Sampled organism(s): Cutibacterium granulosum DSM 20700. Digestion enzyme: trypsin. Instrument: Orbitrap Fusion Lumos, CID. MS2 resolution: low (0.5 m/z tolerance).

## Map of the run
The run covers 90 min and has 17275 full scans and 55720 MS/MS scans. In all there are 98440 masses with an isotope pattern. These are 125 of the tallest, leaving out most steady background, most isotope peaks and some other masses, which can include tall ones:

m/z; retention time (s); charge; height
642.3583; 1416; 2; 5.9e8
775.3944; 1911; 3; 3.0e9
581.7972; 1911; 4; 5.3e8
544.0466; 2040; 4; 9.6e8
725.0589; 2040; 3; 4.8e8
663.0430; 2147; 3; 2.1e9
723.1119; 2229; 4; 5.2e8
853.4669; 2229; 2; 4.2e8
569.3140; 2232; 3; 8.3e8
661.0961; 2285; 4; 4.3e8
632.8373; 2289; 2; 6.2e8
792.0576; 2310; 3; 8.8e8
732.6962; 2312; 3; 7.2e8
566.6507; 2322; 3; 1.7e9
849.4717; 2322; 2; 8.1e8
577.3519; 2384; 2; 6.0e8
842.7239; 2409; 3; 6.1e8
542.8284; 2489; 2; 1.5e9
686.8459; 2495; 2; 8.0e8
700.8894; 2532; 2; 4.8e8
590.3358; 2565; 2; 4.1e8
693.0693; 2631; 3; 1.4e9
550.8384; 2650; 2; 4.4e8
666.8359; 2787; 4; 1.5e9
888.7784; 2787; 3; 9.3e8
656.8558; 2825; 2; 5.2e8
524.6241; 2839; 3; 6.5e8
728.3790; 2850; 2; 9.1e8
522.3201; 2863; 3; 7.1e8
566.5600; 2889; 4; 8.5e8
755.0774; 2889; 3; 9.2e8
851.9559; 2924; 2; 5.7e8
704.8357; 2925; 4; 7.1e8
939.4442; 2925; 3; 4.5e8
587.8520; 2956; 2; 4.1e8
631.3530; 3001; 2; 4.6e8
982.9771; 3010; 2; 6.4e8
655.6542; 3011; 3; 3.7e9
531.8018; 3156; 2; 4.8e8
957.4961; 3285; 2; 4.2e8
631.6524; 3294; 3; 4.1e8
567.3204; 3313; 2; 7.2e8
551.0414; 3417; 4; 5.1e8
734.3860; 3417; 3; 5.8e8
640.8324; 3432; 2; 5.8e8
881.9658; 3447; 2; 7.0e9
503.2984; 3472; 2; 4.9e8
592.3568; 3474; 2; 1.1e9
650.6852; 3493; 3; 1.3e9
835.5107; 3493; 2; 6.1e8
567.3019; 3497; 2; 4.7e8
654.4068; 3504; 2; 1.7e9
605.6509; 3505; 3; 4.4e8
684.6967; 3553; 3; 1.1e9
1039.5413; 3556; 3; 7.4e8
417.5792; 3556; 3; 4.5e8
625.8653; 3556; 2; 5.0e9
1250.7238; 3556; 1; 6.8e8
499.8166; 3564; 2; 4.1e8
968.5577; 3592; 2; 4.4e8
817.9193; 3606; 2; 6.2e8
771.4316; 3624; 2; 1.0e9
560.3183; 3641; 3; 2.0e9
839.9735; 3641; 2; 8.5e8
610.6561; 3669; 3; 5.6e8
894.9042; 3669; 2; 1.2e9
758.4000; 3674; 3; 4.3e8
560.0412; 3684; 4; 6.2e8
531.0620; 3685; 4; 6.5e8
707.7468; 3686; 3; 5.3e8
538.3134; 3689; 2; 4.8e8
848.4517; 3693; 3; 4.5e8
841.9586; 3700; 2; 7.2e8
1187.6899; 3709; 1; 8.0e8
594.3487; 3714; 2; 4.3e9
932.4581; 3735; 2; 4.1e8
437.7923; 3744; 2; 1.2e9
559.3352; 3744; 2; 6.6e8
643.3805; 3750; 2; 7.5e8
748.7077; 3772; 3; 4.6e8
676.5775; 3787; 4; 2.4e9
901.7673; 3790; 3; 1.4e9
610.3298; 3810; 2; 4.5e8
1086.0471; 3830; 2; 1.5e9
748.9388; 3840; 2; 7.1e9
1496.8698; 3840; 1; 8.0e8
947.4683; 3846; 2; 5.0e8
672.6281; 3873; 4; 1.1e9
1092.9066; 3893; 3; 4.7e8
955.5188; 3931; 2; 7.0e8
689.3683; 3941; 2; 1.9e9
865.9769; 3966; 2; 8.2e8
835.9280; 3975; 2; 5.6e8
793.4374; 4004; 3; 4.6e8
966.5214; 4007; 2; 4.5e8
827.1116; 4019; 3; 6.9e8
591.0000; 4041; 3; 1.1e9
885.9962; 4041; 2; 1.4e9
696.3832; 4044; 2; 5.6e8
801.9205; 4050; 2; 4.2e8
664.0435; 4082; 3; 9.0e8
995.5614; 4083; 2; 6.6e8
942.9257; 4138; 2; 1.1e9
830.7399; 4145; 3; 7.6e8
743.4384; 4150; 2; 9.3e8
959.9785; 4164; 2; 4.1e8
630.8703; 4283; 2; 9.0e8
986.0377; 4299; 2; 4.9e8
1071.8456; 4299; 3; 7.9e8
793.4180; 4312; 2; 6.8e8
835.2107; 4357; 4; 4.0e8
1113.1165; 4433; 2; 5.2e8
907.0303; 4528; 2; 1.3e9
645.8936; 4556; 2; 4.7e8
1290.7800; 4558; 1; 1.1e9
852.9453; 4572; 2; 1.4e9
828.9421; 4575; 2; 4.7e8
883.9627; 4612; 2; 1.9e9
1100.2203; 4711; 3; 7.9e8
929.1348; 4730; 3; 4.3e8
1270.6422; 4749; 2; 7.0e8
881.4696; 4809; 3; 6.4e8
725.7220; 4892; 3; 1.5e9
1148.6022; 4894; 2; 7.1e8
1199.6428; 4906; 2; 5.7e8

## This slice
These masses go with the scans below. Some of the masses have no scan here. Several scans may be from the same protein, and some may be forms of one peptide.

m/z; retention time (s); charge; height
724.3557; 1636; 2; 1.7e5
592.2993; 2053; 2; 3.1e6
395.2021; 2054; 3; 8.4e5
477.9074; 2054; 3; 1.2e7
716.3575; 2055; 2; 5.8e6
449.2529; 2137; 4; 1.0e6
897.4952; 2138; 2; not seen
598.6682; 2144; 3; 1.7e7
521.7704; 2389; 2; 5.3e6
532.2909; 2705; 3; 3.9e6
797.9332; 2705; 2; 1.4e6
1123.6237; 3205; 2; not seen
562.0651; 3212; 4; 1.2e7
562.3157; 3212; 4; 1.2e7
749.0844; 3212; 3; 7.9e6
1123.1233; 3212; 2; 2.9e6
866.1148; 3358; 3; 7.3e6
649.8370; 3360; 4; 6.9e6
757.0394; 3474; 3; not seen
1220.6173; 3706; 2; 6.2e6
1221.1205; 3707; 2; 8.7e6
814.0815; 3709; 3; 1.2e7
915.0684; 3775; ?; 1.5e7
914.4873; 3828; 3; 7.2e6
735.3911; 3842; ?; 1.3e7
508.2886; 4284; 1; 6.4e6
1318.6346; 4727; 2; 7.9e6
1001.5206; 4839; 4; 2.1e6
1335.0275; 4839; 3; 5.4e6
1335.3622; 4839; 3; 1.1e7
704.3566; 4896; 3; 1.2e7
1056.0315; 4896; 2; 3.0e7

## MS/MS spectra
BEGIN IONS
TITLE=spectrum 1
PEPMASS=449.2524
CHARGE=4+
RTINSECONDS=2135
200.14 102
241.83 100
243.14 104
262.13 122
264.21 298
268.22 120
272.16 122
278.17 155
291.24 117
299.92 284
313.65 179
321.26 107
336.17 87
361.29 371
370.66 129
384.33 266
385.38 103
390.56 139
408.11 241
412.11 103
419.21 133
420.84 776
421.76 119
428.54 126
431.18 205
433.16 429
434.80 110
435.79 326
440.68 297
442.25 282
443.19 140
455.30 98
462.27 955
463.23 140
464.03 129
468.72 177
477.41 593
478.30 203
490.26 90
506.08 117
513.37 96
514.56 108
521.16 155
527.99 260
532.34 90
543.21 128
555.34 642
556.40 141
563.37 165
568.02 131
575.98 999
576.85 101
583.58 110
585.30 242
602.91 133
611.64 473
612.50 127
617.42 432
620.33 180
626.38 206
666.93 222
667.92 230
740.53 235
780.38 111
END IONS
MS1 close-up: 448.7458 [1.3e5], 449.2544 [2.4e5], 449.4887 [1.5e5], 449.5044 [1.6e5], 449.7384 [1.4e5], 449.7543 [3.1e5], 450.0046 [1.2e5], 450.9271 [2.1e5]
Ranking:
1. AKELLANTLATIHNER [0.99]
Protein: Queuine tRNA-ribosyltransferase (tgt, A0A9X5LTS5)
Labelled peaks: y7++ at 420.84, b5 or y4 at 555.34, y8++ at 477.41, b4 at 442.25, y9++ at 527.99, b6 at 626.38, y11++ or b12++ at 620.33, b6++ at 313.65, b5++ or y4++ at 278.17, b2 at 200.14, b10++ at 513.37

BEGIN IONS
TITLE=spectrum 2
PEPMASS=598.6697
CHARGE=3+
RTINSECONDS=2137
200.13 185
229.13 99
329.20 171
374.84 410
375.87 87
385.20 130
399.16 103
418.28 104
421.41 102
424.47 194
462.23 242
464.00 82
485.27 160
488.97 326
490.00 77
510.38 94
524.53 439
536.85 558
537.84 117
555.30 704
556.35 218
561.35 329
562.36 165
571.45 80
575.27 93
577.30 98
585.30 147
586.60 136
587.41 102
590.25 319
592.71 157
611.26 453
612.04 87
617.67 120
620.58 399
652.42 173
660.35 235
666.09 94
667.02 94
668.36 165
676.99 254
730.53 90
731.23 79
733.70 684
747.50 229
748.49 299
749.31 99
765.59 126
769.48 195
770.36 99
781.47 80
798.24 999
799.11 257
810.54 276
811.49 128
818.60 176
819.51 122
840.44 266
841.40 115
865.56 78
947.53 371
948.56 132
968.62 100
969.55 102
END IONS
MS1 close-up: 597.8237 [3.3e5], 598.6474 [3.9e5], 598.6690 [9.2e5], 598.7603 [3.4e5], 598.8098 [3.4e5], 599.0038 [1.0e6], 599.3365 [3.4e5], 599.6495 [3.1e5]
Ranking:
1. AKELLANTLATIHNER [0.99]
Protein: Queuine tRNA-ribosyltransferase (tgt, A0A9X5LTS5)
Labelled peaks: y14++ at 798.24, y4 at 555.30, y13++ at 733.70, b12++ or y11++ at 620.58, b15++ at 810.54, y7 at 840.44, y12++ at 676.99, y4 isotope at 556.35, y6 at 769.48, b2 at 200.13, b3 at 329.20, y5 at 668.36, p-H2O+++ at 592.71, y10++ at 585.30, y3 at 418.28, b8++ at 421.41, y6 isotope at 770.36

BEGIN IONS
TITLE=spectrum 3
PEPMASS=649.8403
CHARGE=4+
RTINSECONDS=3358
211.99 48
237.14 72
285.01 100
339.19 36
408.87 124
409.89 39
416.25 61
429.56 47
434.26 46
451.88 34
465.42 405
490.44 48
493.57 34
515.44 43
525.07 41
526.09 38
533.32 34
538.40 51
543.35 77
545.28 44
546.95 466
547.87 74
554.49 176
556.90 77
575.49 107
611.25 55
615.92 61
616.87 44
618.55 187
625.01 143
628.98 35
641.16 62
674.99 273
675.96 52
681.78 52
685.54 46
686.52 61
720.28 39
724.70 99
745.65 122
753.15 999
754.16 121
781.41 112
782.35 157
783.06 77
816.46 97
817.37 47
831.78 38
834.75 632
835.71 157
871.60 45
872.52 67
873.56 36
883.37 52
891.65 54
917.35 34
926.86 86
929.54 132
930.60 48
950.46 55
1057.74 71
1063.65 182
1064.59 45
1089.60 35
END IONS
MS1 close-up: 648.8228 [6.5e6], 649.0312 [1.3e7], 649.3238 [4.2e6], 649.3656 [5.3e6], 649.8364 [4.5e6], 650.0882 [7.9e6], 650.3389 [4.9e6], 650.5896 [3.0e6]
Ranking:
1. AERPYQALYGVIQGAQYEDLRR [0.99]
Protein: Queuine tRNA-ribosyltransferase (tgt, A0A9X5LTS5)
Labelled peaks: y13++ at 753.15, y14++ at 834.75, b9++ at 546.95, b8++ at 465.42, y11++ at 674.99, y10++ at 618.55, y9++ at 554.49, b11++ at 625.01, b8 at 929.54, b7++ at 408.87, b13++ at 745.65, b10++ at 575.49, y12++ at 724.70, b7 at 816.46, y16++ at 926.86, b8 isotope at 930.60, b7 isotope at 817.37, b3-H2O at 339.19, y9-H2O at 1089.60

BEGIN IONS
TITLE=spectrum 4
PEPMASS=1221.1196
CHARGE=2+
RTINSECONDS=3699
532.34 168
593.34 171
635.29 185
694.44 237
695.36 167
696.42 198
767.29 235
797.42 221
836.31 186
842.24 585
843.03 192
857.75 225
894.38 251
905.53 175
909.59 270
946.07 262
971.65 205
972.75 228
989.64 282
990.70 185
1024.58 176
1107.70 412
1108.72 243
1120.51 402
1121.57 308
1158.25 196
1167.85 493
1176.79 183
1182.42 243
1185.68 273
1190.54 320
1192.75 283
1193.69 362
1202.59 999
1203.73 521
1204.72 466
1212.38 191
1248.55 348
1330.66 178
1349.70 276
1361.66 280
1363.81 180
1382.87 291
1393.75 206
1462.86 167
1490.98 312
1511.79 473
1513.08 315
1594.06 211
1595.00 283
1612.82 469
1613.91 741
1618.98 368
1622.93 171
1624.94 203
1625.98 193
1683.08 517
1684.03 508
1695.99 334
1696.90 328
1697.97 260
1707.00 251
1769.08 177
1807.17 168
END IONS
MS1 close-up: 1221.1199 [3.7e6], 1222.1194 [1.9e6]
Ranking:
1. AERPYQALYGVIQGAQYEDLR as its M+1 isotope [0.80]
2. AERPYQALYGVIQ[Deamidated]GAQYEDLR [0.05]
Protein: Queuine tRNA-ribosyltransferase (tgt, A0A9X5LTS5)
Labelled peaks (first sequence): y13 at 1511.79, y19++ at 1120.51, b11 at 1248.55, y15 at 1695.99, y15 isotope at 1696.90, y10 at 1192.75, b12 at 1361.66, y7 at 894.38, y14 at 1624.94, y14 isotope at 1625.98, y12-H2O at 1330.66, y4 at 532.34

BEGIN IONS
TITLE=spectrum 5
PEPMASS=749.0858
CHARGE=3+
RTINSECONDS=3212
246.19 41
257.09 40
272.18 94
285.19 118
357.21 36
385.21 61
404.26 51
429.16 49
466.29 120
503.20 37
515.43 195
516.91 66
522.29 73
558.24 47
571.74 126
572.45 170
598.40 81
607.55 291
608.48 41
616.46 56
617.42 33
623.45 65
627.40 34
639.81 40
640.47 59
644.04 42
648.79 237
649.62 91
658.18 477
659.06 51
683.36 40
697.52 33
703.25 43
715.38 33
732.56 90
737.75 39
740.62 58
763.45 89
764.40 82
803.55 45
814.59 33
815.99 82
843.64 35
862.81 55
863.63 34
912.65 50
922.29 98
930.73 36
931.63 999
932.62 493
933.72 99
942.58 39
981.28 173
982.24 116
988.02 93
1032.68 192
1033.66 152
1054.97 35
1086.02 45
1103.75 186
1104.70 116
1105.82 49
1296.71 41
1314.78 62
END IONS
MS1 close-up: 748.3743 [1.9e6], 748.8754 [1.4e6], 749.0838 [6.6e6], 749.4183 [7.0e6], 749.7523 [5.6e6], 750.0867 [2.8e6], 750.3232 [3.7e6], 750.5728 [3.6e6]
Ranking:
1. TGIIHTPHGDIATPAFIVVGTK [0.99]
Protein: Queuine tRNA-ribosyltransferase (tgt, A0A9X5LTS5)
Labelled peaks: y9 at 931.63, y9 isotope at 932.62, b13++ at 658.18, b12++ at 607.55, b10++ at 515.43, y10 at 1032.68, y11 at 1103.75, y10 isotope at 1033.66, b11++ at 571.74, y9++ at 466.29, y11 isotope at 1104.70, b3 at 272.18, y19++ at 988.02, y7 or y15++ at 763.45, b12-H2O++ or y6-H2O at 598.40, b5 at 522.29, y10++ at 516.91, b6 at 623.45, b13 at 1314.78, b4 at 385.21, y6 at 616.46, y4 at 404.26, b18-H2O++ at 912.65, b13-H2O at 1296.71, b14-H2O++ at 697.52

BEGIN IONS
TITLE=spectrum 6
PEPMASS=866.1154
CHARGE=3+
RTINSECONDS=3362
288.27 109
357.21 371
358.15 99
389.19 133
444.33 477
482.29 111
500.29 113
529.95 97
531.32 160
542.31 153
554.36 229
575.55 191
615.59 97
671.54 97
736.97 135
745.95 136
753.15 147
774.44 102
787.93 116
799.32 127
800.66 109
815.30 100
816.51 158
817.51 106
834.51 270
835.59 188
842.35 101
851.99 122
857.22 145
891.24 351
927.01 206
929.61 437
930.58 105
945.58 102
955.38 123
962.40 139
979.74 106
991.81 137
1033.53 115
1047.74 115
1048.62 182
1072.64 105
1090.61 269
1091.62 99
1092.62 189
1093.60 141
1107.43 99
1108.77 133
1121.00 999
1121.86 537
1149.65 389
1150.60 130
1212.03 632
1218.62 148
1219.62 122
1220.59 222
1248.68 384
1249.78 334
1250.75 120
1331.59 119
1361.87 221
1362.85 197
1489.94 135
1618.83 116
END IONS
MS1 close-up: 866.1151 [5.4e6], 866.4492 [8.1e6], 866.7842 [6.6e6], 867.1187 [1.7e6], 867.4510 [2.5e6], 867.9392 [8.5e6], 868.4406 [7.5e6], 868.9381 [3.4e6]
The same neutral mass as scan 3, at another charge and at about the same time. Recurring here: scan 3's b7, b8, b10++, y9++ and y13++.
Ranking:
1. AERPYQALYGVIQGAQYEDLRR [0.99]
Protein: Queuine tRNA-ribosyltransferase (tgt, A0A9X5LTS5)
Labelled peaks: y19++ at 1121.00, b21++ at 1212.03, y3 at 444.33, b8 at 929.61, b10 at 1149.65, b11 at 1248.68, b3 at 357.21, y15++ at 891.24, b11 isotope at 1249.78, y14++ or y6-NH3 at 834.51, y9-NH3 at 1090.61, y9++ at 554.36, b12 at 1361.87, b12 isotope at 1362.85, b10++ at 575.55, b9 at 1092.62, b7 at 816.51, y10-NH3 at 1218.62, y13++ at 753.15, b9 isotope at 1093.60, b13 at 1489.94, b10 isotope at 1150.60, b17++ at 955.38, y10-NH3 isotope at 1219.62, y8-NH3 at 1033.53, b15-H2O++ at 800.66, b7 isotope at 817.51, b8 isotope at 930.58, b3 isotope at 358.15, y9-NH3 isotope at 1091.62

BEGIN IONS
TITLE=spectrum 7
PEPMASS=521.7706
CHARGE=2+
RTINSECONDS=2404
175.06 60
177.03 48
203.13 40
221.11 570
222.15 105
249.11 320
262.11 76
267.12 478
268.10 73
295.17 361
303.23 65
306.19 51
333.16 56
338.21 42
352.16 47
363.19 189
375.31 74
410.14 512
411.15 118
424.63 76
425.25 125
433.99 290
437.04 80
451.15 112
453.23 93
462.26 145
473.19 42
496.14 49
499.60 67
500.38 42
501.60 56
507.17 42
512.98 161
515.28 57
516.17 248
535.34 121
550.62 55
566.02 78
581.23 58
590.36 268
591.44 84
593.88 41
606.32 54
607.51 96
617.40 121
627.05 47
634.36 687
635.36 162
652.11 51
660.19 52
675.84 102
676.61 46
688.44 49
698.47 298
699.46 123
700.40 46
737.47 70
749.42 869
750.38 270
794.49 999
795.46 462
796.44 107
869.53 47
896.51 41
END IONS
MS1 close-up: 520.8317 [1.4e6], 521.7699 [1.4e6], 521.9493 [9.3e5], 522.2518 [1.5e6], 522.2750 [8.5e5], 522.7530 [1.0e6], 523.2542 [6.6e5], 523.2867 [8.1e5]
Ranking:
1. TFGFQVTSR [0.99]
Protein: Queuine tRNA-ribosyltransferase (tgt, A0A9X5LTS5)
Labelled peaks: y7 at 794.49, a2 at 221.11, y7 isotope at 795.46, b2 at 249.11, y5 at 590.36, y3 at 363.19, p-H2O++ at 512.98, y4 at 462.26, a4 at 425.25, b4 at 453.23, y5 isotope at 591.44, y2 at 262.11, y6 at 737.47, y1 at 175.06, b5 at 581.23, b3 at 306.19

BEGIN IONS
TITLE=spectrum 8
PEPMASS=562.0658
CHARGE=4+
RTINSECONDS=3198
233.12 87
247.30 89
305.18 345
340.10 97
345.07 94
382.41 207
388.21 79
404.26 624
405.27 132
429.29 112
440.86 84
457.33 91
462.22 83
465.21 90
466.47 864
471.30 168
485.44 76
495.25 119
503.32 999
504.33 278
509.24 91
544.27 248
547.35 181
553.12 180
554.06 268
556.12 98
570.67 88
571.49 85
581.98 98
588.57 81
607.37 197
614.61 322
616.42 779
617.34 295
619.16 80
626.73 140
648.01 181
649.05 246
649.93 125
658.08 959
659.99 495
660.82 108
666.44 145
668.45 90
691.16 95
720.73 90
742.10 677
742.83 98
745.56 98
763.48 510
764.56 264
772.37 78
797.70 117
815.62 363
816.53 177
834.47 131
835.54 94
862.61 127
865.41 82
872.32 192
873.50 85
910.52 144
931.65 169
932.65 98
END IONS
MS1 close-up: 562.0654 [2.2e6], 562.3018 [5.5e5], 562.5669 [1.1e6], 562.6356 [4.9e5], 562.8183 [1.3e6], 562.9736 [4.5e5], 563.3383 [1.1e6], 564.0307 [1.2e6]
The same neutral mass as scan 5, in a different charge state and at about the same time. Shared peaks include scan 5's b12++, b13++, y4, y6, y9 and y9++.
Ranking:
1. TGIIHTPHGDIATPAFIVVGTK [0.99]
Protein: Queuine tRNA-ribosyltransferase (tgt, A0A9X5LTS5)
Labelled peaks: y5 at 503.32, b13++ at 658.08, y9++ at 466.47, y6 at 616.42, b15++ at 742.10, y4 at 404.26, y7 at 763.48, b16++ at 815.62, y3 at 305.18, y6 isotope at 617.34, y7 isotope at 764.56, y7++ at 382.41, b12++ at 607.37, y9 at 931.65, y13++ at 666.44, y4 isotope at 405.27, y8 at 834.47, y17++ at 862.61, b8++ at 429.29, y9 isotope at 932.65, y5-H2O at 485.44

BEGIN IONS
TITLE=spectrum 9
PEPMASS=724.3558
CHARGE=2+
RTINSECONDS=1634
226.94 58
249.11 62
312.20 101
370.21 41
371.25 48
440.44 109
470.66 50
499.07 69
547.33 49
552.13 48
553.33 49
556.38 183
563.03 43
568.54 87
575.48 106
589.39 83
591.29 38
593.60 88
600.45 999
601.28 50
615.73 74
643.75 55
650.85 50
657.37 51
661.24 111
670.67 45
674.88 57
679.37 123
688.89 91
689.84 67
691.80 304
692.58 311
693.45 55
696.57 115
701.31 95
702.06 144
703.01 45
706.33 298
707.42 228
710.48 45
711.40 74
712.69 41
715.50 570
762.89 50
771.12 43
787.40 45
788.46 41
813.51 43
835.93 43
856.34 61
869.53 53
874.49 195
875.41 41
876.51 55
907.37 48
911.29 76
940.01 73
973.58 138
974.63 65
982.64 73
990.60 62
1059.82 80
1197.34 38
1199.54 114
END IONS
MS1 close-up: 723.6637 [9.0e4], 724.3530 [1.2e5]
Ranking:
1. FTPEVSM[Oxidation]SIQHR [0.99]
Protein: Queuine tRNA-ribosyltransferase (tgt, A0A9X5LTS5)
Labelled peaks: y10++ at 600.45, p-H2O++ at 715.50, y7 at 874.49, b5-H2O at 556.38, y8 at 973.58, y10 at 1199.54, b6 at 661.24, y3 at 440.44, y2 at 312.20, y8 isotope at 974.63, b2 at 249.11, b9-H2O at 990.60, y11++ at 650.85, y4 at 553.33, y6 at 787.40, y7 isotope at 875.41

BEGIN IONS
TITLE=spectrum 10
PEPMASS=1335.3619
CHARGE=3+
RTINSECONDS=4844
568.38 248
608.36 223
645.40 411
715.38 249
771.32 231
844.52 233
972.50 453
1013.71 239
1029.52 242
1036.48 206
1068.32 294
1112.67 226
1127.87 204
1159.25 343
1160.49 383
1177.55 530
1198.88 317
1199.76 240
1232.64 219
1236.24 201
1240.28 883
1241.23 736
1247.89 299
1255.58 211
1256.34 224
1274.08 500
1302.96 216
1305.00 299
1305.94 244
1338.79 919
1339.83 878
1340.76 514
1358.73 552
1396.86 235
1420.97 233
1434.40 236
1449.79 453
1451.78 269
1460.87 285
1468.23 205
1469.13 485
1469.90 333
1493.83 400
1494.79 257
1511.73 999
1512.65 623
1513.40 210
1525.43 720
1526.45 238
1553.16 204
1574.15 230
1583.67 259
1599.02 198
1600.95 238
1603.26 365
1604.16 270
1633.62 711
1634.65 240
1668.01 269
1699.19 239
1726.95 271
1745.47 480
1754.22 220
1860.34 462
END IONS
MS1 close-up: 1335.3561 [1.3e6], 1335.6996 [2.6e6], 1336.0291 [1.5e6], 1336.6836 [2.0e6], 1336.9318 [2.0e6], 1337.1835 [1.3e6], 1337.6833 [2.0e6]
Ranking:
1. ALTPDQLTDLGAQAVLAN[Deamidated]AYHLFLQPGPDLVDEAGGVGR [0.55]
2. ALTPDQLTDLGAQAVLANAYHLFLQ[Deamidated]PGPDLVDEAGGVGR [0.20]
3. ALTPDQLTDLGAQAVLANAYHLFLQPGPDLVDEAGGVGR as its M+1 isotope [0.05]
Protein: Queuine tRNA-ribosyltransferase (tgt, A0A9X5LTS5), if the peptide is right
Labelled peaks (first sequence): y14 at 1338.79, y36+++ at 1240.28, y14 isotope at 1339.83, y30++ at 1525.43, y32++ at 1633.62, y37+++ at 1274.08, y29++ at 1469.13, y36++ at 1860.34, y10 at 972.50, y7 at 645.40, y23++ at 1198.88, y25++ at 1305.00, y17 at 1726.95, b6-H2O at 608.36, y34++ at 1754.22, y24++ at 1255.58

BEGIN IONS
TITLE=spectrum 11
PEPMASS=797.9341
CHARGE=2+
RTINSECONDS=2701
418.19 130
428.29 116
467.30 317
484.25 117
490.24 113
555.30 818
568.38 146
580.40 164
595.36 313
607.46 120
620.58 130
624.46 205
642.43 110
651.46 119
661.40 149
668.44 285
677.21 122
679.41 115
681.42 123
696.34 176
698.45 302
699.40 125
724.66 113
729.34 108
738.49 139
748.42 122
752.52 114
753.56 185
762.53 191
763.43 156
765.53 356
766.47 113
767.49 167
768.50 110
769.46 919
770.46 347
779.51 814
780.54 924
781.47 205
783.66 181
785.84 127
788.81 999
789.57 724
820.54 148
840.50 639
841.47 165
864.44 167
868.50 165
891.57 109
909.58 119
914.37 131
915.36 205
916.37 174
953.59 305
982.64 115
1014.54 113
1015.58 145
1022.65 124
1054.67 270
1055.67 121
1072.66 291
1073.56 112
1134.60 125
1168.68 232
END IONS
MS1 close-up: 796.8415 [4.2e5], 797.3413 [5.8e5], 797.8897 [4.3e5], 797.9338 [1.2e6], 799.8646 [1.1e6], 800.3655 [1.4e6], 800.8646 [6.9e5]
Compared with scan 2, this peptide measures about 199.13 Da lighter. Recurring here: scan 2's y3, y4, y5, y6 and y7.
Ranking:
1. ELLANTLATIHNER [0.99]
Protein: Queuine tRNA-ribosyltransferase (tgt, A0A9X5LTS5)
Labelled peaks: p-H2O++ at 788.81, y6 at 769.46, y4 at 555.30, y7 at 840.50, y6 isotope at 770.46, y8 at 953.59, y5 at 668.44, y9 at 1054.67, y10 at 1168.68, b6-H2O at 624.46, y7 isotope at 841.47, b7-NH3 at 738.49, y11++ at 620.58, y3 at 418.19, b10-H2O at 1022.65, y9 isotope at 1055.67, b9-H2O at 909.58, b6 at 642.43

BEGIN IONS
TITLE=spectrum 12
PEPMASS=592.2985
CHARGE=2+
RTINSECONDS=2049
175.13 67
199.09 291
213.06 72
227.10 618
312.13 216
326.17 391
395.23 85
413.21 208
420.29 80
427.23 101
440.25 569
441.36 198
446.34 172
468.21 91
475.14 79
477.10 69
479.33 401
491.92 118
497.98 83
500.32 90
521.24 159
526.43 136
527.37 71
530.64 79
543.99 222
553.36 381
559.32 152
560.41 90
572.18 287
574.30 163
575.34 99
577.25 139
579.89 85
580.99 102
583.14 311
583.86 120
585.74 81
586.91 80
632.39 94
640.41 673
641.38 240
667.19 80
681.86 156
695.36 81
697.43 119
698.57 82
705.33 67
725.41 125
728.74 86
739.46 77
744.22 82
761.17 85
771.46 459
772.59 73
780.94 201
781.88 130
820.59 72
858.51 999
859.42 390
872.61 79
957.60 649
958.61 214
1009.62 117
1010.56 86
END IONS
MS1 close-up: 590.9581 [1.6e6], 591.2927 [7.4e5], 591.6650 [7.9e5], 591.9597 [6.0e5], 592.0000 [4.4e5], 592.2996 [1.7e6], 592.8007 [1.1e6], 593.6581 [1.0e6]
Relative to scan 9, this peptide measures about 264.11 Da lighter. Shared peaks include scan 9's y2, y3 and y4.
Ranking:
1. PEVSMSIQHR [0.99]
Protein: Queuine tRNA-ribosyltransferase (tgt, A0A9X5LTS5)
Labelled peaks: y7 at 858.51, y5 at 640.41, y8 at 957.60, b2 at 227.10, y3 at 440.25, y6 at 771.46, y8++ at 479.33, b3 at 326.17, y7 isotope at 859.42, y4 at 553.36, p-H2O++ at 583.14, a2 at 199.09, y5 isotope at 641.38, y9++ at 543.99, y2 at 312.13, y8 isotope at 958.61, b4 at 413.21, y3 isotope at 441.36, b9 at 1009.62, b9 isotope at 1010.56, b4-H2O at 395.23, b8 at 872.61, y6 isotope at 772.59, y1 at 175.13

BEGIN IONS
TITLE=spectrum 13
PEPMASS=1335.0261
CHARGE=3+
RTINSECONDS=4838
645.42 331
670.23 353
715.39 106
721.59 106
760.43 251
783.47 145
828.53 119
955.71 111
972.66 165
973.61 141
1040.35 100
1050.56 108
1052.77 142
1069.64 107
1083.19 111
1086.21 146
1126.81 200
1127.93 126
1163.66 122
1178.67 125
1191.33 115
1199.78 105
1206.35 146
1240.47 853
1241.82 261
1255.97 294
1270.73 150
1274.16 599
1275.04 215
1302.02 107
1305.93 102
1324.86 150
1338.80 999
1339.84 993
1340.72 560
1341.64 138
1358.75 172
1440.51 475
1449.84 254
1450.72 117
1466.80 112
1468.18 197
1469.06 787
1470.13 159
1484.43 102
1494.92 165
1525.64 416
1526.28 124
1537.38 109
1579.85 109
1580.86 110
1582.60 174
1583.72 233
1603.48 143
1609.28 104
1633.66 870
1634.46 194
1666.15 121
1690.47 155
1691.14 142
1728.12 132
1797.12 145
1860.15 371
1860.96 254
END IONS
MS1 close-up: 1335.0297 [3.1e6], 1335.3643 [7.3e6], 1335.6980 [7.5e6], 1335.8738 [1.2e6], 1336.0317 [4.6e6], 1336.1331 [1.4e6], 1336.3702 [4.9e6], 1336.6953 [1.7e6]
Ranking:
1. ALTPDQLTDLGAQAVLANAYHLFLQPGPDLVDEAGGVGR [0.90]
Protein: Queuine tRNA-ribosyltransferase (tgt, A0A9X5LTS5)
Labelled peaks: y14 at 1338.80, y14 isotope at 1339.84, y36+++ at 1240.47, y14++ at 670.23, y7 at 645.42, y13 at 1241.82, y15-NH3 or b28-H2O++ at 1449.84, y8 at 760.43, y33+++ at 1126.81, y31++ at 1582.60, y10 at 972.66, b15 at 1494.92, b12-H2O at 1178.67, y15 at 1466.80, y16 isotope at 1580.86, y16 at 1579.85, b10-H2O at 1050.56, y11-H2O at 1069.64, b7-H2O at 721.59

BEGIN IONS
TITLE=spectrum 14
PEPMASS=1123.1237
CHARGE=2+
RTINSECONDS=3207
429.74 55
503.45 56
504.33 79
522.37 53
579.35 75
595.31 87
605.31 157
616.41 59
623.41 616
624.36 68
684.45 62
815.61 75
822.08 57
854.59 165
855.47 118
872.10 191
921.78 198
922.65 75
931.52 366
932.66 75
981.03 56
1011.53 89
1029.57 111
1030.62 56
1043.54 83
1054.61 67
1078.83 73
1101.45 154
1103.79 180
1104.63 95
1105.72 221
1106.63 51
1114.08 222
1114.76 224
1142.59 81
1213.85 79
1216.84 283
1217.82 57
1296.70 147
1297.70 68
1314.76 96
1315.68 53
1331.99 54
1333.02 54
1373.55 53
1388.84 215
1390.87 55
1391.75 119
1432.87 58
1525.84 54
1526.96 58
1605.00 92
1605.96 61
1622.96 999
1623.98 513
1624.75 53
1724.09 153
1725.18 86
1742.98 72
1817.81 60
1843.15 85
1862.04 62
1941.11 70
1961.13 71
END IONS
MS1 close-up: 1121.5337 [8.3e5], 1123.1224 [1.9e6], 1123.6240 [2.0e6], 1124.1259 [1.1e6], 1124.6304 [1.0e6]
Same neutral mass as scan 8, in a different charge state and at about the same time. Shared peaks include scan 8's b16++, y5 and y6.
Ranking:
1. TGIIHTPHGDIATPAFIVVGTK [0.99]
Protein: Queuine tRNA-ribosyltransferase (tgt, A0A9X5LTS5)
Labelled peaks: y16 at 1622.96, b6 at 623.41, y16 isotope at 1623.98, y12 at 1216.84, p-H2O++ at 1114.08, y14 at 1388.84, b18++ at 921.78, b17++ at 872.10, y11 at 1103.79, b6-H2O at 605.31, y17 at 1724.09, b13-H2O at 1296.70, b10 at 1029.57, b13 at 1314.76, y11 isotope at 1104.63, y16-H2O at 1605.00, b10-H2O at 1011.53, a6 at 595.31, y17 isotope at 1725.18, b11 at 1142.59, b12 at 1213.85, b5-H2O at 504.33, b16++ at 815.61, b17 at 1742.98, b19 at 1941.11, b6 isotope at 624.36, b13-H2O isotope at 1297.70, y6 at 616.41, y15 isotope at 1526.96, y12 isotope at 1217.82, b10 isotope at 1030.62, y5 at 503.45, y15 at 1525.84, b13 isotope at 1315.68, b5 at 522.37

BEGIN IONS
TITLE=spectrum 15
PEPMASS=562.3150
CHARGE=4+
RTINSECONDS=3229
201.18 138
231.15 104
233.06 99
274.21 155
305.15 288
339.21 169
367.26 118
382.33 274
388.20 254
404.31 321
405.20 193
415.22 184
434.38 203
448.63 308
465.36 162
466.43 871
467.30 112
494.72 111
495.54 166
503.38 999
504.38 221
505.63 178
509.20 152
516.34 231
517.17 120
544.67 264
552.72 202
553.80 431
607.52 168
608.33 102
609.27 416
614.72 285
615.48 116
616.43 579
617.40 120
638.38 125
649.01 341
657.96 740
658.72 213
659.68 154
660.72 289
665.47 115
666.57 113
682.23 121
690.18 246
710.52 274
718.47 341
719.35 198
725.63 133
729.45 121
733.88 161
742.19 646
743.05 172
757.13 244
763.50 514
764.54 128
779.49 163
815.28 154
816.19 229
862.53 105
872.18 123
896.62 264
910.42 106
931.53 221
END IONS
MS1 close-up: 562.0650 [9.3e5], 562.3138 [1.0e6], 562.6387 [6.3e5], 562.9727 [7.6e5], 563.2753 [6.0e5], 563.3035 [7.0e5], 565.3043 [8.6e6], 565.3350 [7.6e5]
Ranking:
1. TGIIHTPHGDIATPAFIVVGTK as its M+1 isotope [0.99]
Protein: Queuine tRNA-ribosyltransferase (tgt, A0A9X5LTS5)
Labelled peaks: y5 at 503.38, y9++ at 466.43, b13++ at 657.96, b15++ at 742.19, y6 at 616.43, y7 at 763.50, y12++ at 609.27, b13-H2O++ at 649.01, y4 at 404.31, y3 at 305.15, y5 isotope at 504.38, b12++ at 607.52, y7 isotope at 764.54, b17++ at 872.18, y6 isotope at 617.40, b4-H2O at 367.26, y17++ at 862.53, y2-NH3 at 231.15

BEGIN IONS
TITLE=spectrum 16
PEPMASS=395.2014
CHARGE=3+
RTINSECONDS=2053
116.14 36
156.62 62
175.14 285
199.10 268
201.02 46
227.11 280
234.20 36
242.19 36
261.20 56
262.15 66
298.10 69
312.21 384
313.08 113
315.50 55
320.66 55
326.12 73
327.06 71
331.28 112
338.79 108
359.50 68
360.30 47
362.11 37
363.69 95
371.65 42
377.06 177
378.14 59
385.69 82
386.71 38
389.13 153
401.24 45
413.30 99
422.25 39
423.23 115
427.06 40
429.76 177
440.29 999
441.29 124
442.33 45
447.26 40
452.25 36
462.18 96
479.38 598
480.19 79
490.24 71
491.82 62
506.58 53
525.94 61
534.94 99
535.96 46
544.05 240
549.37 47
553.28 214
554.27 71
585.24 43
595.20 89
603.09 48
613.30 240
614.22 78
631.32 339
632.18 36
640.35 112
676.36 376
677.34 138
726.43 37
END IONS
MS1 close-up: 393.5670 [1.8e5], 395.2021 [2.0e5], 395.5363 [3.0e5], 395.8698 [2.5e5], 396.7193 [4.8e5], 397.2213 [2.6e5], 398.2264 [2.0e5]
The same neutral mass as scan 12, at another charge and at about the same time. Shared peaks include that scan's b4, y1, y2, y3, y4, y5, y8++ and y9++.
Ranking:
1. PEVSMSIQHR [0.99]
Protein: Queuine tRNA-ribosyltransferase (tgt, A0A9X5LTS5)
Labelled peaks: y3 at 440.29, y8++ at 479.38, y2 at 312.21, b6 at 631.32, y1 at 175.14, b2 at 227.11, a2 at 199.10, b6-H2O at 613.30, y9++ at 544.05, y4 at 553.28, y7++ at 429.76, y3 isotope at 441.29, y3-NH3 at 423.23, y5 at 640.35, b4 at 413.30, y9-H2O++ at 534.94, b7-H2O++ at 363.69, b6-H2O isotope at 614.22, b3 at 326.12, y4 isotope at 554.27, y5++ at 320.66, y3-H2O at 422.25, b6 isotope at 632.18

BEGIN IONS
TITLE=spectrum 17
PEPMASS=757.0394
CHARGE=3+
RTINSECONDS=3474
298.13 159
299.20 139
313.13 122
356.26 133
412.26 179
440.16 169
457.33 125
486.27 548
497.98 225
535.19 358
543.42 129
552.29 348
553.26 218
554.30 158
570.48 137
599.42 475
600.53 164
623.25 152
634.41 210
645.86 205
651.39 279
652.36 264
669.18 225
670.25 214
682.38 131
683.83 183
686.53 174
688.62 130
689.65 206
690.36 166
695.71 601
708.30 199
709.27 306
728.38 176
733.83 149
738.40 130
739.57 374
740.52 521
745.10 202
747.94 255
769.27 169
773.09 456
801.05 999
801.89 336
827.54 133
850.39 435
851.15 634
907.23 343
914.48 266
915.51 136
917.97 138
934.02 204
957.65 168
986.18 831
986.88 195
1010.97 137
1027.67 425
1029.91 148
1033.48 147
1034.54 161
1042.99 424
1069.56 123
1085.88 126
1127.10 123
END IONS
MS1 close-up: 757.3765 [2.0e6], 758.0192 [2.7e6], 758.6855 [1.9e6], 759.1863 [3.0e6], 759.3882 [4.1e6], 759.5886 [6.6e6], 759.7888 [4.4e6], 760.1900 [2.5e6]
Ranking:
1. ANLGTIVGWC[Carbamidomethyl]ADELPEDRPR [0.90]
Protein: Queuine tRNA-ribosyltransferase (tgt, A0A9X5LTS5)
Labelled peaks: y13++ at 801.05, y17++ at 986.18, y18+++ at 695.71, y10++ at 599.42, y14++ at 850.39, y18++ at 1042.99, b6-H2O at 552.29, y15++ at 907.23, b7-H2O at 651.39, b5-NH3 at 440.16, y6 at 769.27, y16++ at 957.65, b6 at 570.48, b4 at 356.26, y4 at 543.42, b5 at 457.33

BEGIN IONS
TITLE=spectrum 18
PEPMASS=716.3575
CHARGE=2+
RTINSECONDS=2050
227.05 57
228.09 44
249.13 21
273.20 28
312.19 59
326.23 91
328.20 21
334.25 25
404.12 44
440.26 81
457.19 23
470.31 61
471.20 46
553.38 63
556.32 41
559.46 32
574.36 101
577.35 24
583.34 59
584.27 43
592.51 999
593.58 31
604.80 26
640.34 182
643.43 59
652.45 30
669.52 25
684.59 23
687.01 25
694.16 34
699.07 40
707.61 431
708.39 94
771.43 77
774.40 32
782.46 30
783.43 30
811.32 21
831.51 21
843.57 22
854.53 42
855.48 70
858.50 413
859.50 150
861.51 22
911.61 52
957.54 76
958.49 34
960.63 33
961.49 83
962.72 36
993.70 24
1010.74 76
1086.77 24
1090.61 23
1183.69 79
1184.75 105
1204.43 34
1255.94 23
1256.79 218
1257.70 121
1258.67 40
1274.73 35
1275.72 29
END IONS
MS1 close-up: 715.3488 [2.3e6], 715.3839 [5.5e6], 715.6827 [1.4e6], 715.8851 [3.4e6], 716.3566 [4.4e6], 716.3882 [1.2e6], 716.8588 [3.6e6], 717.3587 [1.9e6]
Compared with scan 9, this peptide measures about 16.00 Da lighter. The peaks in common include scan 9's b2, y2, y3 and y4. Moved by the same mass, divided by the ion's charge: scan 9's y6 to 771.43, y7 to 858.50, y8 to 957.54, y10 to 1183.69, y10++ to 592.51.
Ranking:
1. FTPEVSMSIQHR [0.99]
Protein: Queuine tRNA-ribosyltransferase (tgt, A0A9X5LTS5)
Labelled peaks: y10++ at 592.51, p-H2O++ at 707.61, y7 at 858.50, y5 at 640.34, y7 isotope at 859.50, b5 at 574.36, y3 at 440.26, y10 at 1183.69, y6 at 771.43, y8 at 957.54, y4 at 553.38, b6-H2O at 643.43, y2 at 312.19, b5-H2O at 556.32, y8 isotope at 958.49, b7-H2O at 774.40, b4-H2O at 457.19, b8-H2O at 861.51, b2 at 249.13, b3-H2O at 328.20

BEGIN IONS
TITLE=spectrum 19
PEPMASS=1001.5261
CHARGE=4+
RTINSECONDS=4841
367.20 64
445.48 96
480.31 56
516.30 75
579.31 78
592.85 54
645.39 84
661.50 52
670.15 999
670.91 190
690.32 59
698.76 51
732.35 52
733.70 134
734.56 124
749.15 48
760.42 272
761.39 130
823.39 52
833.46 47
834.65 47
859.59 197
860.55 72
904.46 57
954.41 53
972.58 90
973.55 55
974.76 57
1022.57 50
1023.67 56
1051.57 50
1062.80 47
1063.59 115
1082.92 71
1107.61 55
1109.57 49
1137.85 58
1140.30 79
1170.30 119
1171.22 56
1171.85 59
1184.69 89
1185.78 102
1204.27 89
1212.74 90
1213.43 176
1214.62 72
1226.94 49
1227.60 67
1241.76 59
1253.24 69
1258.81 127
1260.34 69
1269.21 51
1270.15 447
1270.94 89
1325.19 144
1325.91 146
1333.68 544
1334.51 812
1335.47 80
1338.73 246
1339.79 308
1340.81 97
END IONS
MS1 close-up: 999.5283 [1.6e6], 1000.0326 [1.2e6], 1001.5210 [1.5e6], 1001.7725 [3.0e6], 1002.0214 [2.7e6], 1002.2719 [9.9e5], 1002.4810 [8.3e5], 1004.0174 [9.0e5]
Same neutral mass as scan 13, in a different charge state and at about the same time. The peaks in common include that scan's y7, y8, y10, y13, y14 and y14++.
Ranking:
1. ALTPDQLTDLGAQAVLANAYHLFLQPGPDLVDEAGGVGR [0.90]
Protein: Queuine tRNA-ribosyltransferase (tgt, A0A9X5LTS5)
Labelled peaks: y14++ at 670.15, b25++ at 1333.68, y26++ at 1339.79, y8 at 760.42, y14 at 1338.73, y9 at 859.59, y8 isotope at 761.39, y5 at 445.48, y10 at 972.58, b23++ at 1212.74, y12 at 1184.69, y7 at 645.39, y6 at 516.30, y9 isotope at 860.55, y13 at 1241.76, b5-H2O at 480.31, y10 isotope at 973.55, b11-H2O at 1107.61, y12++ at 592.85, b8-NH3 at 823.39, b24++ at 1269.21, b10-NH3 at 1051.57

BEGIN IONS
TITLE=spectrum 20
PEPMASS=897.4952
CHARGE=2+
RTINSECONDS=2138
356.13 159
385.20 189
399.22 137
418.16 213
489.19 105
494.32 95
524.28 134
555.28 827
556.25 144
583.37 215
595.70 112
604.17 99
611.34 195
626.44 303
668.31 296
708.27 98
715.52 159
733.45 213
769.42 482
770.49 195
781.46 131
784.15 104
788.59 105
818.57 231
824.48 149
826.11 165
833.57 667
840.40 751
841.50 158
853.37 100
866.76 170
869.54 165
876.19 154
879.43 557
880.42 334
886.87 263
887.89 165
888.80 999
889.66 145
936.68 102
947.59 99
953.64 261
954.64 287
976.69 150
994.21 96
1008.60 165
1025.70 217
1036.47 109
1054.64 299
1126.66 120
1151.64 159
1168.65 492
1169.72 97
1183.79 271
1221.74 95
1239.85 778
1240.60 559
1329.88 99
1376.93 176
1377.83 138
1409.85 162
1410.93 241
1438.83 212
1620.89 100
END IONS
Same neutral mass as scan 2, at another charge and at about the same time. The peaks in common include that scan's y3, y5, y6, y7 and y13++.
Ranking:
1. AKELLANTLATIHNER [0.99]
Protein: Queuine tRNA-ribosyltransferase (tgt, A0A9X5LTS5)
Labelled peaks: p-H2O++ at 888.80, y4 or b5 at 555.28, y11 or b12 at 1239.85, y7 at 840.40, y10 at 1168.65, y6 at 769.42, b6 at 626.44, y9 at 1054.64, y5 at 668.31, b9 at 954.64, y8 at 953.64, b10 at 1025.70, y3 at 418.16, y13++ at 733.45, y6 isotope at 770.49, b13 at 1376.93, b10-NH3 at 1008.60, y10-NH3 at 1151.64, b8-NH3 at 824.48, b13 isotope at 1377.83, b11 at 1126.66, b9-H2O at 936.68, y10 isotope at 1169.72, b12-H2O or y11-H2O at 1221.74

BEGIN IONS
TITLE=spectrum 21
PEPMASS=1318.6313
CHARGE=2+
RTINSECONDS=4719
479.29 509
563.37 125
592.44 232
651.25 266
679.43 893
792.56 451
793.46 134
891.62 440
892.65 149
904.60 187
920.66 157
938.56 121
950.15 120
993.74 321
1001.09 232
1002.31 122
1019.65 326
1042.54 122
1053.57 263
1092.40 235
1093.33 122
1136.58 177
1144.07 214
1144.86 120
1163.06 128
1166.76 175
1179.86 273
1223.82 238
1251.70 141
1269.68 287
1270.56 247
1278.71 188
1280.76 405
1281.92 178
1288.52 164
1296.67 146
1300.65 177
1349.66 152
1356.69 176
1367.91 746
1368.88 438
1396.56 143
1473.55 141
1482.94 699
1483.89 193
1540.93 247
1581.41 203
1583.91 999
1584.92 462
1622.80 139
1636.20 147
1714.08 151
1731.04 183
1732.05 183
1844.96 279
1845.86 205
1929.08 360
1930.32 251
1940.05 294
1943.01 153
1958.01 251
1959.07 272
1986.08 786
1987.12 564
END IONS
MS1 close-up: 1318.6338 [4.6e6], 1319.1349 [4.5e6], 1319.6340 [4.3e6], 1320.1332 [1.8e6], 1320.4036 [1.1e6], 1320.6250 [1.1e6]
Ranking:
1. FMAWDGPTFTDSGGFQVLSLGAGFK [0.99]
Protein: Queuine tRNA-ribosyltransferase (tgt, A0A9X5LTS5)
Labelled peaks: y16 at 1583.91, y7 at 679.43, y20 at 1986.08, y14 at 1367.91, y15 at 1482.94, y20 isotope at 1987.12, y5 at 479.29, y16 isotope at 1584.92, y8 at 792.56, y9 at 891.62, y14 isotope at 1368.88, y13 at 1280.76, y19 at 1929.08, y10 at 1019.65, y20++ at 993.74, b18-H2O at 1940.05, b11 at 1269.68, b17 at 1844.96, y23++ at 1179.86, b18 isotope at 1959.07, b5 at 651.25, b9 at 1053.57, b18 at 1958.01, b11 isotope at 1270.56, y12 at 1223.82, y6 at 592.44, y22++ at 1144.07, b17 isotope at 1845.86, y15 isotope at 1483.89, y17 at 1731.04, y17 isotope at 1732.05, y13 isotope at 1281.92, b10-H2O at 1136.58, b12 at 1356.69, y11 at 1166.76, y9 isotope at 892.65, b11-H2O at 1251.70, y8 isotope at 793.46

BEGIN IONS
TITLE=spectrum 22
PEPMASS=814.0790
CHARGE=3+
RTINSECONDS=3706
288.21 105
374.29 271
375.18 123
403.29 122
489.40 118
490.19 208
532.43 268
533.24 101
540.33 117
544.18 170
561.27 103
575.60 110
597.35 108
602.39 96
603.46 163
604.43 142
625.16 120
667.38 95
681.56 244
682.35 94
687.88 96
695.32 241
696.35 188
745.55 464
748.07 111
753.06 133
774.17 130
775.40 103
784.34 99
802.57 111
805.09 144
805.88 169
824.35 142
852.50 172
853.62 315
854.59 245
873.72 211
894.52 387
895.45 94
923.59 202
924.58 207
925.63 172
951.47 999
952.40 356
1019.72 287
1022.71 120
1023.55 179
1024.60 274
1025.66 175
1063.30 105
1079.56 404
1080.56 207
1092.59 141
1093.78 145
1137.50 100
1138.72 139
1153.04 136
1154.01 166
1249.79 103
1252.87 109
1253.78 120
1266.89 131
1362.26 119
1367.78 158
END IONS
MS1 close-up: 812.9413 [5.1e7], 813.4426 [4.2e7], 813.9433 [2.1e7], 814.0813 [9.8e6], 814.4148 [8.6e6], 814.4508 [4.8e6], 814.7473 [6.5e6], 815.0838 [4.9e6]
Relative to scan 6, the neutral mass is about 156.11 Da lighter. The peaks in common include that scan's b9 and b10++. Moved by the same mass: that scan's y3 to 288.21 (y2 here).
Ranking:
1. AERPYQALYGVIQGAQYEDLR [0.99]
Protein: Queuine tRNA-ribosyltransferase (tgt, A0A9X5LTS5)
Labelled peaks: y8 at 951.47, b13++ or b6 at 745.55, y9 at 1079.56, y7 at 894.52, y8 isotope at 952.40, b18++ at 1019.72, y4 at 532.43, b12++ at 681.56, y5 at 695.32, b16++ at 873.72, y9 isotope at 1080.56, b9 at 1092.59, b14++ at 774.17, y3 at 403.29, b11++ at 625.16, b10++ at 575.60, y2 at 288.21, y4 isotope at 533.24, y7 isotope at 895.45

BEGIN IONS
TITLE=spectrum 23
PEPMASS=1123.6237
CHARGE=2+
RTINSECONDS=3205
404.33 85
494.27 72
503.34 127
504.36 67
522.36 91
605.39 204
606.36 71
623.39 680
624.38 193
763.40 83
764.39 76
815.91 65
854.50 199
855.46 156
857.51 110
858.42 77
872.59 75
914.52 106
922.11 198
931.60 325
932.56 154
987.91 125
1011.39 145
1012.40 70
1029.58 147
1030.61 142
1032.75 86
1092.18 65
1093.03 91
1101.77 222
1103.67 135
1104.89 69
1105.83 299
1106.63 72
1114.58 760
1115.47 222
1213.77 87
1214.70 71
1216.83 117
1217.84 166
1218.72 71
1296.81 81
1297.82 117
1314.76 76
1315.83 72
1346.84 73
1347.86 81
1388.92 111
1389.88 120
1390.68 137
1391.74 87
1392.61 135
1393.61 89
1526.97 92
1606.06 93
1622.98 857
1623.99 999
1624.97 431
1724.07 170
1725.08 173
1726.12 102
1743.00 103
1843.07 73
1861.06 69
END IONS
Ranking:
1. TGIIHTPHGDIATPAFIVVGTK as its M+1 isotope [0.99]
Protein: Queuine tRNA-ribosyltransferase (tgt, A0A9X5LTS5)
Labelled peaks: y16 isotope at 1623.99, y16 at 1622.98, p-H2O++ at 1114.58, b6 at 623.39, y9 at 931.60, b6-H2O at 605.39, b6 isotope at 624.38, y17 isotope at 1725.08, y17 at 1724.07, y9 isotope at 932.56, b10 at 1029.58, b10-H2O at 1011.39, y11 at 1103.67, y5 at 503.34, y19++ at 987.91, y14 isotope at 1389.88, y12 at 1216.83, y14 at 1388.92, b8 at 857.51, b9 at 914.52, b17 at 1743.00, b5 at 522.36, b12 at 1213.77, y10 at 1032.75, y4 at 404.33, y7 at 763.40, b8 isotope at 858.42, y18-H2O at 1843.07, a5 at 494.27, b12 isotope at 1214.70, b10-H2O isotope at 1012.40, y18 at 1861.06

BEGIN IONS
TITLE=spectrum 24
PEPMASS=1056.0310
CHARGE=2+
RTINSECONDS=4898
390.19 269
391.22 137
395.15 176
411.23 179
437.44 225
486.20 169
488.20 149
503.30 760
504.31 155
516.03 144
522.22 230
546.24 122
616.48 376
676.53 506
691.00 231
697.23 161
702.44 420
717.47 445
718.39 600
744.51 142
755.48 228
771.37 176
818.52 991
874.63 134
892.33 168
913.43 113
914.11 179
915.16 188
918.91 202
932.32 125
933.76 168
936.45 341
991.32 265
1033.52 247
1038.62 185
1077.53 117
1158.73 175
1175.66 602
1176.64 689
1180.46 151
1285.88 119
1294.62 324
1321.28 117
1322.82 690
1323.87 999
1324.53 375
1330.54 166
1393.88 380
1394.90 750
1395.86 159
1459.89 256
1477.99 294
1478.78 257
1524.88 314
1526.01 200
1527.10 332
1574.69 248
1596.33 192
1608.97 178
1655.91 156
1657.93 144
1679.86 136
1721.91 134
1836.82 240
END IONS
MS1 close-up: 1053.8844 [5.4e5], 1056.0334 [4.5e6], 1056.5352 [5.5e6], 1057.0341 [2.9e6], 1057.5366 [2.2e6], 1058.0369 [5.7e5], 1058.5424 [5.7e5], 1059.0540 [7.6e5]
Ranking:
1. LGADVMMAFDELTTLLNTR [0.99]
Protein: Queuine tRNA-ribosyltransferase (tgt, A0A9X5LTS5)
Labelled peaks: y7 at 818.52, y4 at 503.30, y11 at 1322.82, y10 at 1175.66, b7 at 718.39, y6 at 717.47, y12 at 1393.88, y5 at 616.48, b9 at 936.45, y13 at 1524.88, y3 at 390.19, b10-H2O at 1033.52, y13 isotope at 1526.01, b8-H2O at 771.37, y10-NH3 at 1158.73, y14 at 1655.91, y4 isotope at 504.31, b11 at 1180.46, b16 at 1721.91

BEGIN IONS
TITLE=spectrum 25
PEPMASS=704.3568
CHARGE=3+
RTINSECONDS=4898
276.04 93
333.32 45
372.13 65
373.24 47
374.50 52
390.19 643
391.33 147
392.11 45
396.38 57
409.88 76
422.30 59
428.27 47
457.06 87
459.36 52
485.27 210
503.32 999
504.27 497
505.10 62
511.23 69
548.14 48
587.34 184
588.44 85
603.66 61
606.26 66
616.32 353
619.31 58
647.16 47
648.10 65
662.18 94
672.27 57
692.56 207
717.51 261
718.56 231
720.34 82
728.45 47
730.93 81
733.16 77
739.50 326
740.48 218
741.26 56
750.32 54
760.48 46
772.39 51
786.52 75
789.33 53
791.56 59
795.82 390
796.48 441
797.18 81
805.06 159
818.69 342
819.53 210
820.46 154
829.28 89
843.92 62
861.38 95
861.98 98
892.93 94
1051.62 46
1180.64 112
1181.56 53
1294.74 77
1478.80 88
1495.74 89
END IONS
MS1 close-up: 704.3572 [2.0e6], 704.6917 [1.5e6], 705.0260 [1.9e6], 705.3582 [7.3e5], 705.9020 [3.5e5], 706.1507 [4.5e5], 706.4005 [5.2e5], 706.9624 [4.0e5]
Same neutral mass as scan 24, in a different charge state and at about the same time. Shared peaks include scan 24's b11, y3, y4, y5, y6 and y7.
Ranking:
1. LGADVMMAFDELTTLLNTR [0.99]
Protein: Queuine tRNA-ribosyltransferase (tgt, A0A9X5LTS5)
Labelled peaks: y4 at 503.32, y3 at 390.19, b15-H2O++ at 795.82, y5 at 616.32, y7 at 818.69, b14-H2O++ at 739.50, y6 at 717.51, y7 isotope at 819.53, y4-H2O at 485.27, b6 at 587.34, b15++ at 805.06, y3 isotope at 391.33, b11 at 1180.64, b16++ at 861.38, y11++ at 662.18, y2 at 276.04, b14 at 1495.74, y7++ at 409.88, b8 at 789.33, b11 isotope at 1181.56, a5 at 428.27, b10 at 1051.62

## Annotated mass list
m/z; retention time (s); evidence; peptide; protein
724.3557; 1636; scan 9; FTPEVSM[Oxidation]SIQHR; tgt
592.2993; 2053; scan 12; PEVSMSIQHR; tgt
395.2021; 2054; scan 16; PEVSMSIQHR; tgt
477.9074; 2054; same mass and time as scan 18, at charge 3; FTPEVSMSIQHR; tgt
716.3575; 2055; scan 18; FTPEVSMSIQHR; tgt
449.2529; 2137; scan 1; AKELLANTLATIHNER; tgt
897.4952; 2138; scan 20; AKELLANTLATIHNER; tgt
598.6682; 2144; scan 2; AKELLANTLATIHNER; tgt
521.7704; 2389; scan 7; TFGFQVTSR; tgt
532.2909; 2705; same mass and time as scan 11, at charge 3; ELLANTLATIHNER; tgt
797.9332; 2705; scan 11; ELLANTLATIHNER; tgt
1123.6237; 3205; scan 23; TGIIHTPHGDIATPAFIVVGTK as its M+1 isotope; tgt
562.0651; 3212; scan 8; TGIIHTPHGDIATPAFIVVGTK; tgt
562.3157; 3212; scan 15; TGIIHTPHGDIATPAFIVVGTK as its M+1 isotope; tgt
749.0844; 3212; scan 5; TGIIHTPHGDIATPAFIVVGTK; tgt
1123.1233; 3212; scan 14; TGIIHTPHGDIATPAFIVVGTK; tgt
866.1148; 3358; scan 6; AERPYQALYGVIQGAQYEDLRR; tgt
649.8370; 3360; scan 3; AERPYQALYGVIQGAQYEDLRR; tgt
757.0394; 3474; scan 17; ANLGTIVGWC[Carbamidomethyl]ADELPEDRPR; tgt
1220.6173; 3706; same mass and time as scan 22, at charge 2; AERPYQALYGVIQGAQYEDLR; tgt
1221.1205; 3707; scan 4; AERPYQALYGVIQGAQYEDLR as its M+1 isotope (uncertain); tgt
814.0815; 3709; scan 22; AERPYQALYGVIQGAQYEDLR; tgt
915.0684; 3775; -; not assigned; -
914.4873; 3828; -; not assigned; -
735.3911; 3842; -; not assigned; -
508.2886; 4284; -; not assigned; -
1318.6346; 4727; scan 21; FMAWDGPTFTDSGGFQVLSLGAGFK; tgt
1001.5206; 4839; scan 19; ALTPDQLTDLGAQAVLANAYHLFLQPGPDLVDEAGGVGR; tgt
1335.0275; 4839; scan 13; ALTPDQLTDLGAQAVLANAYHLFLQPGPDLVDEAGGVGR; tgt
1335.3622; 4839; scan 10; ALTPDQLTDLGAQAVLAN[Deamidated]AYHLFLQPGPDLVDEAGGVGR (uncertain); tgt, if the peptide is right
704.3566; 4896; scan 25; LGADVMMAFDELTTLLNTR; tgt
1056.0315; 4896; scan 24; LGADVMMAFDELTTLLNTR; tgt

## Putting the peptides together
- Scans 1, 2, 3, 4, 5, 6, 7, 8, 9, 11, 12, 13, 14, 15, 16, 17, 18, 19, 20, 21, 22, 23, 24 and 25: 12 peptides of Queuine tRNA-ribosyltransferase (tgt, A0A9X5LTS5). These scans cover residues 2-10, 18-39, 44-107, 151-181, 210-231, 259-278 and 358-373 of its 414 residues. Scan 10 may belong here too.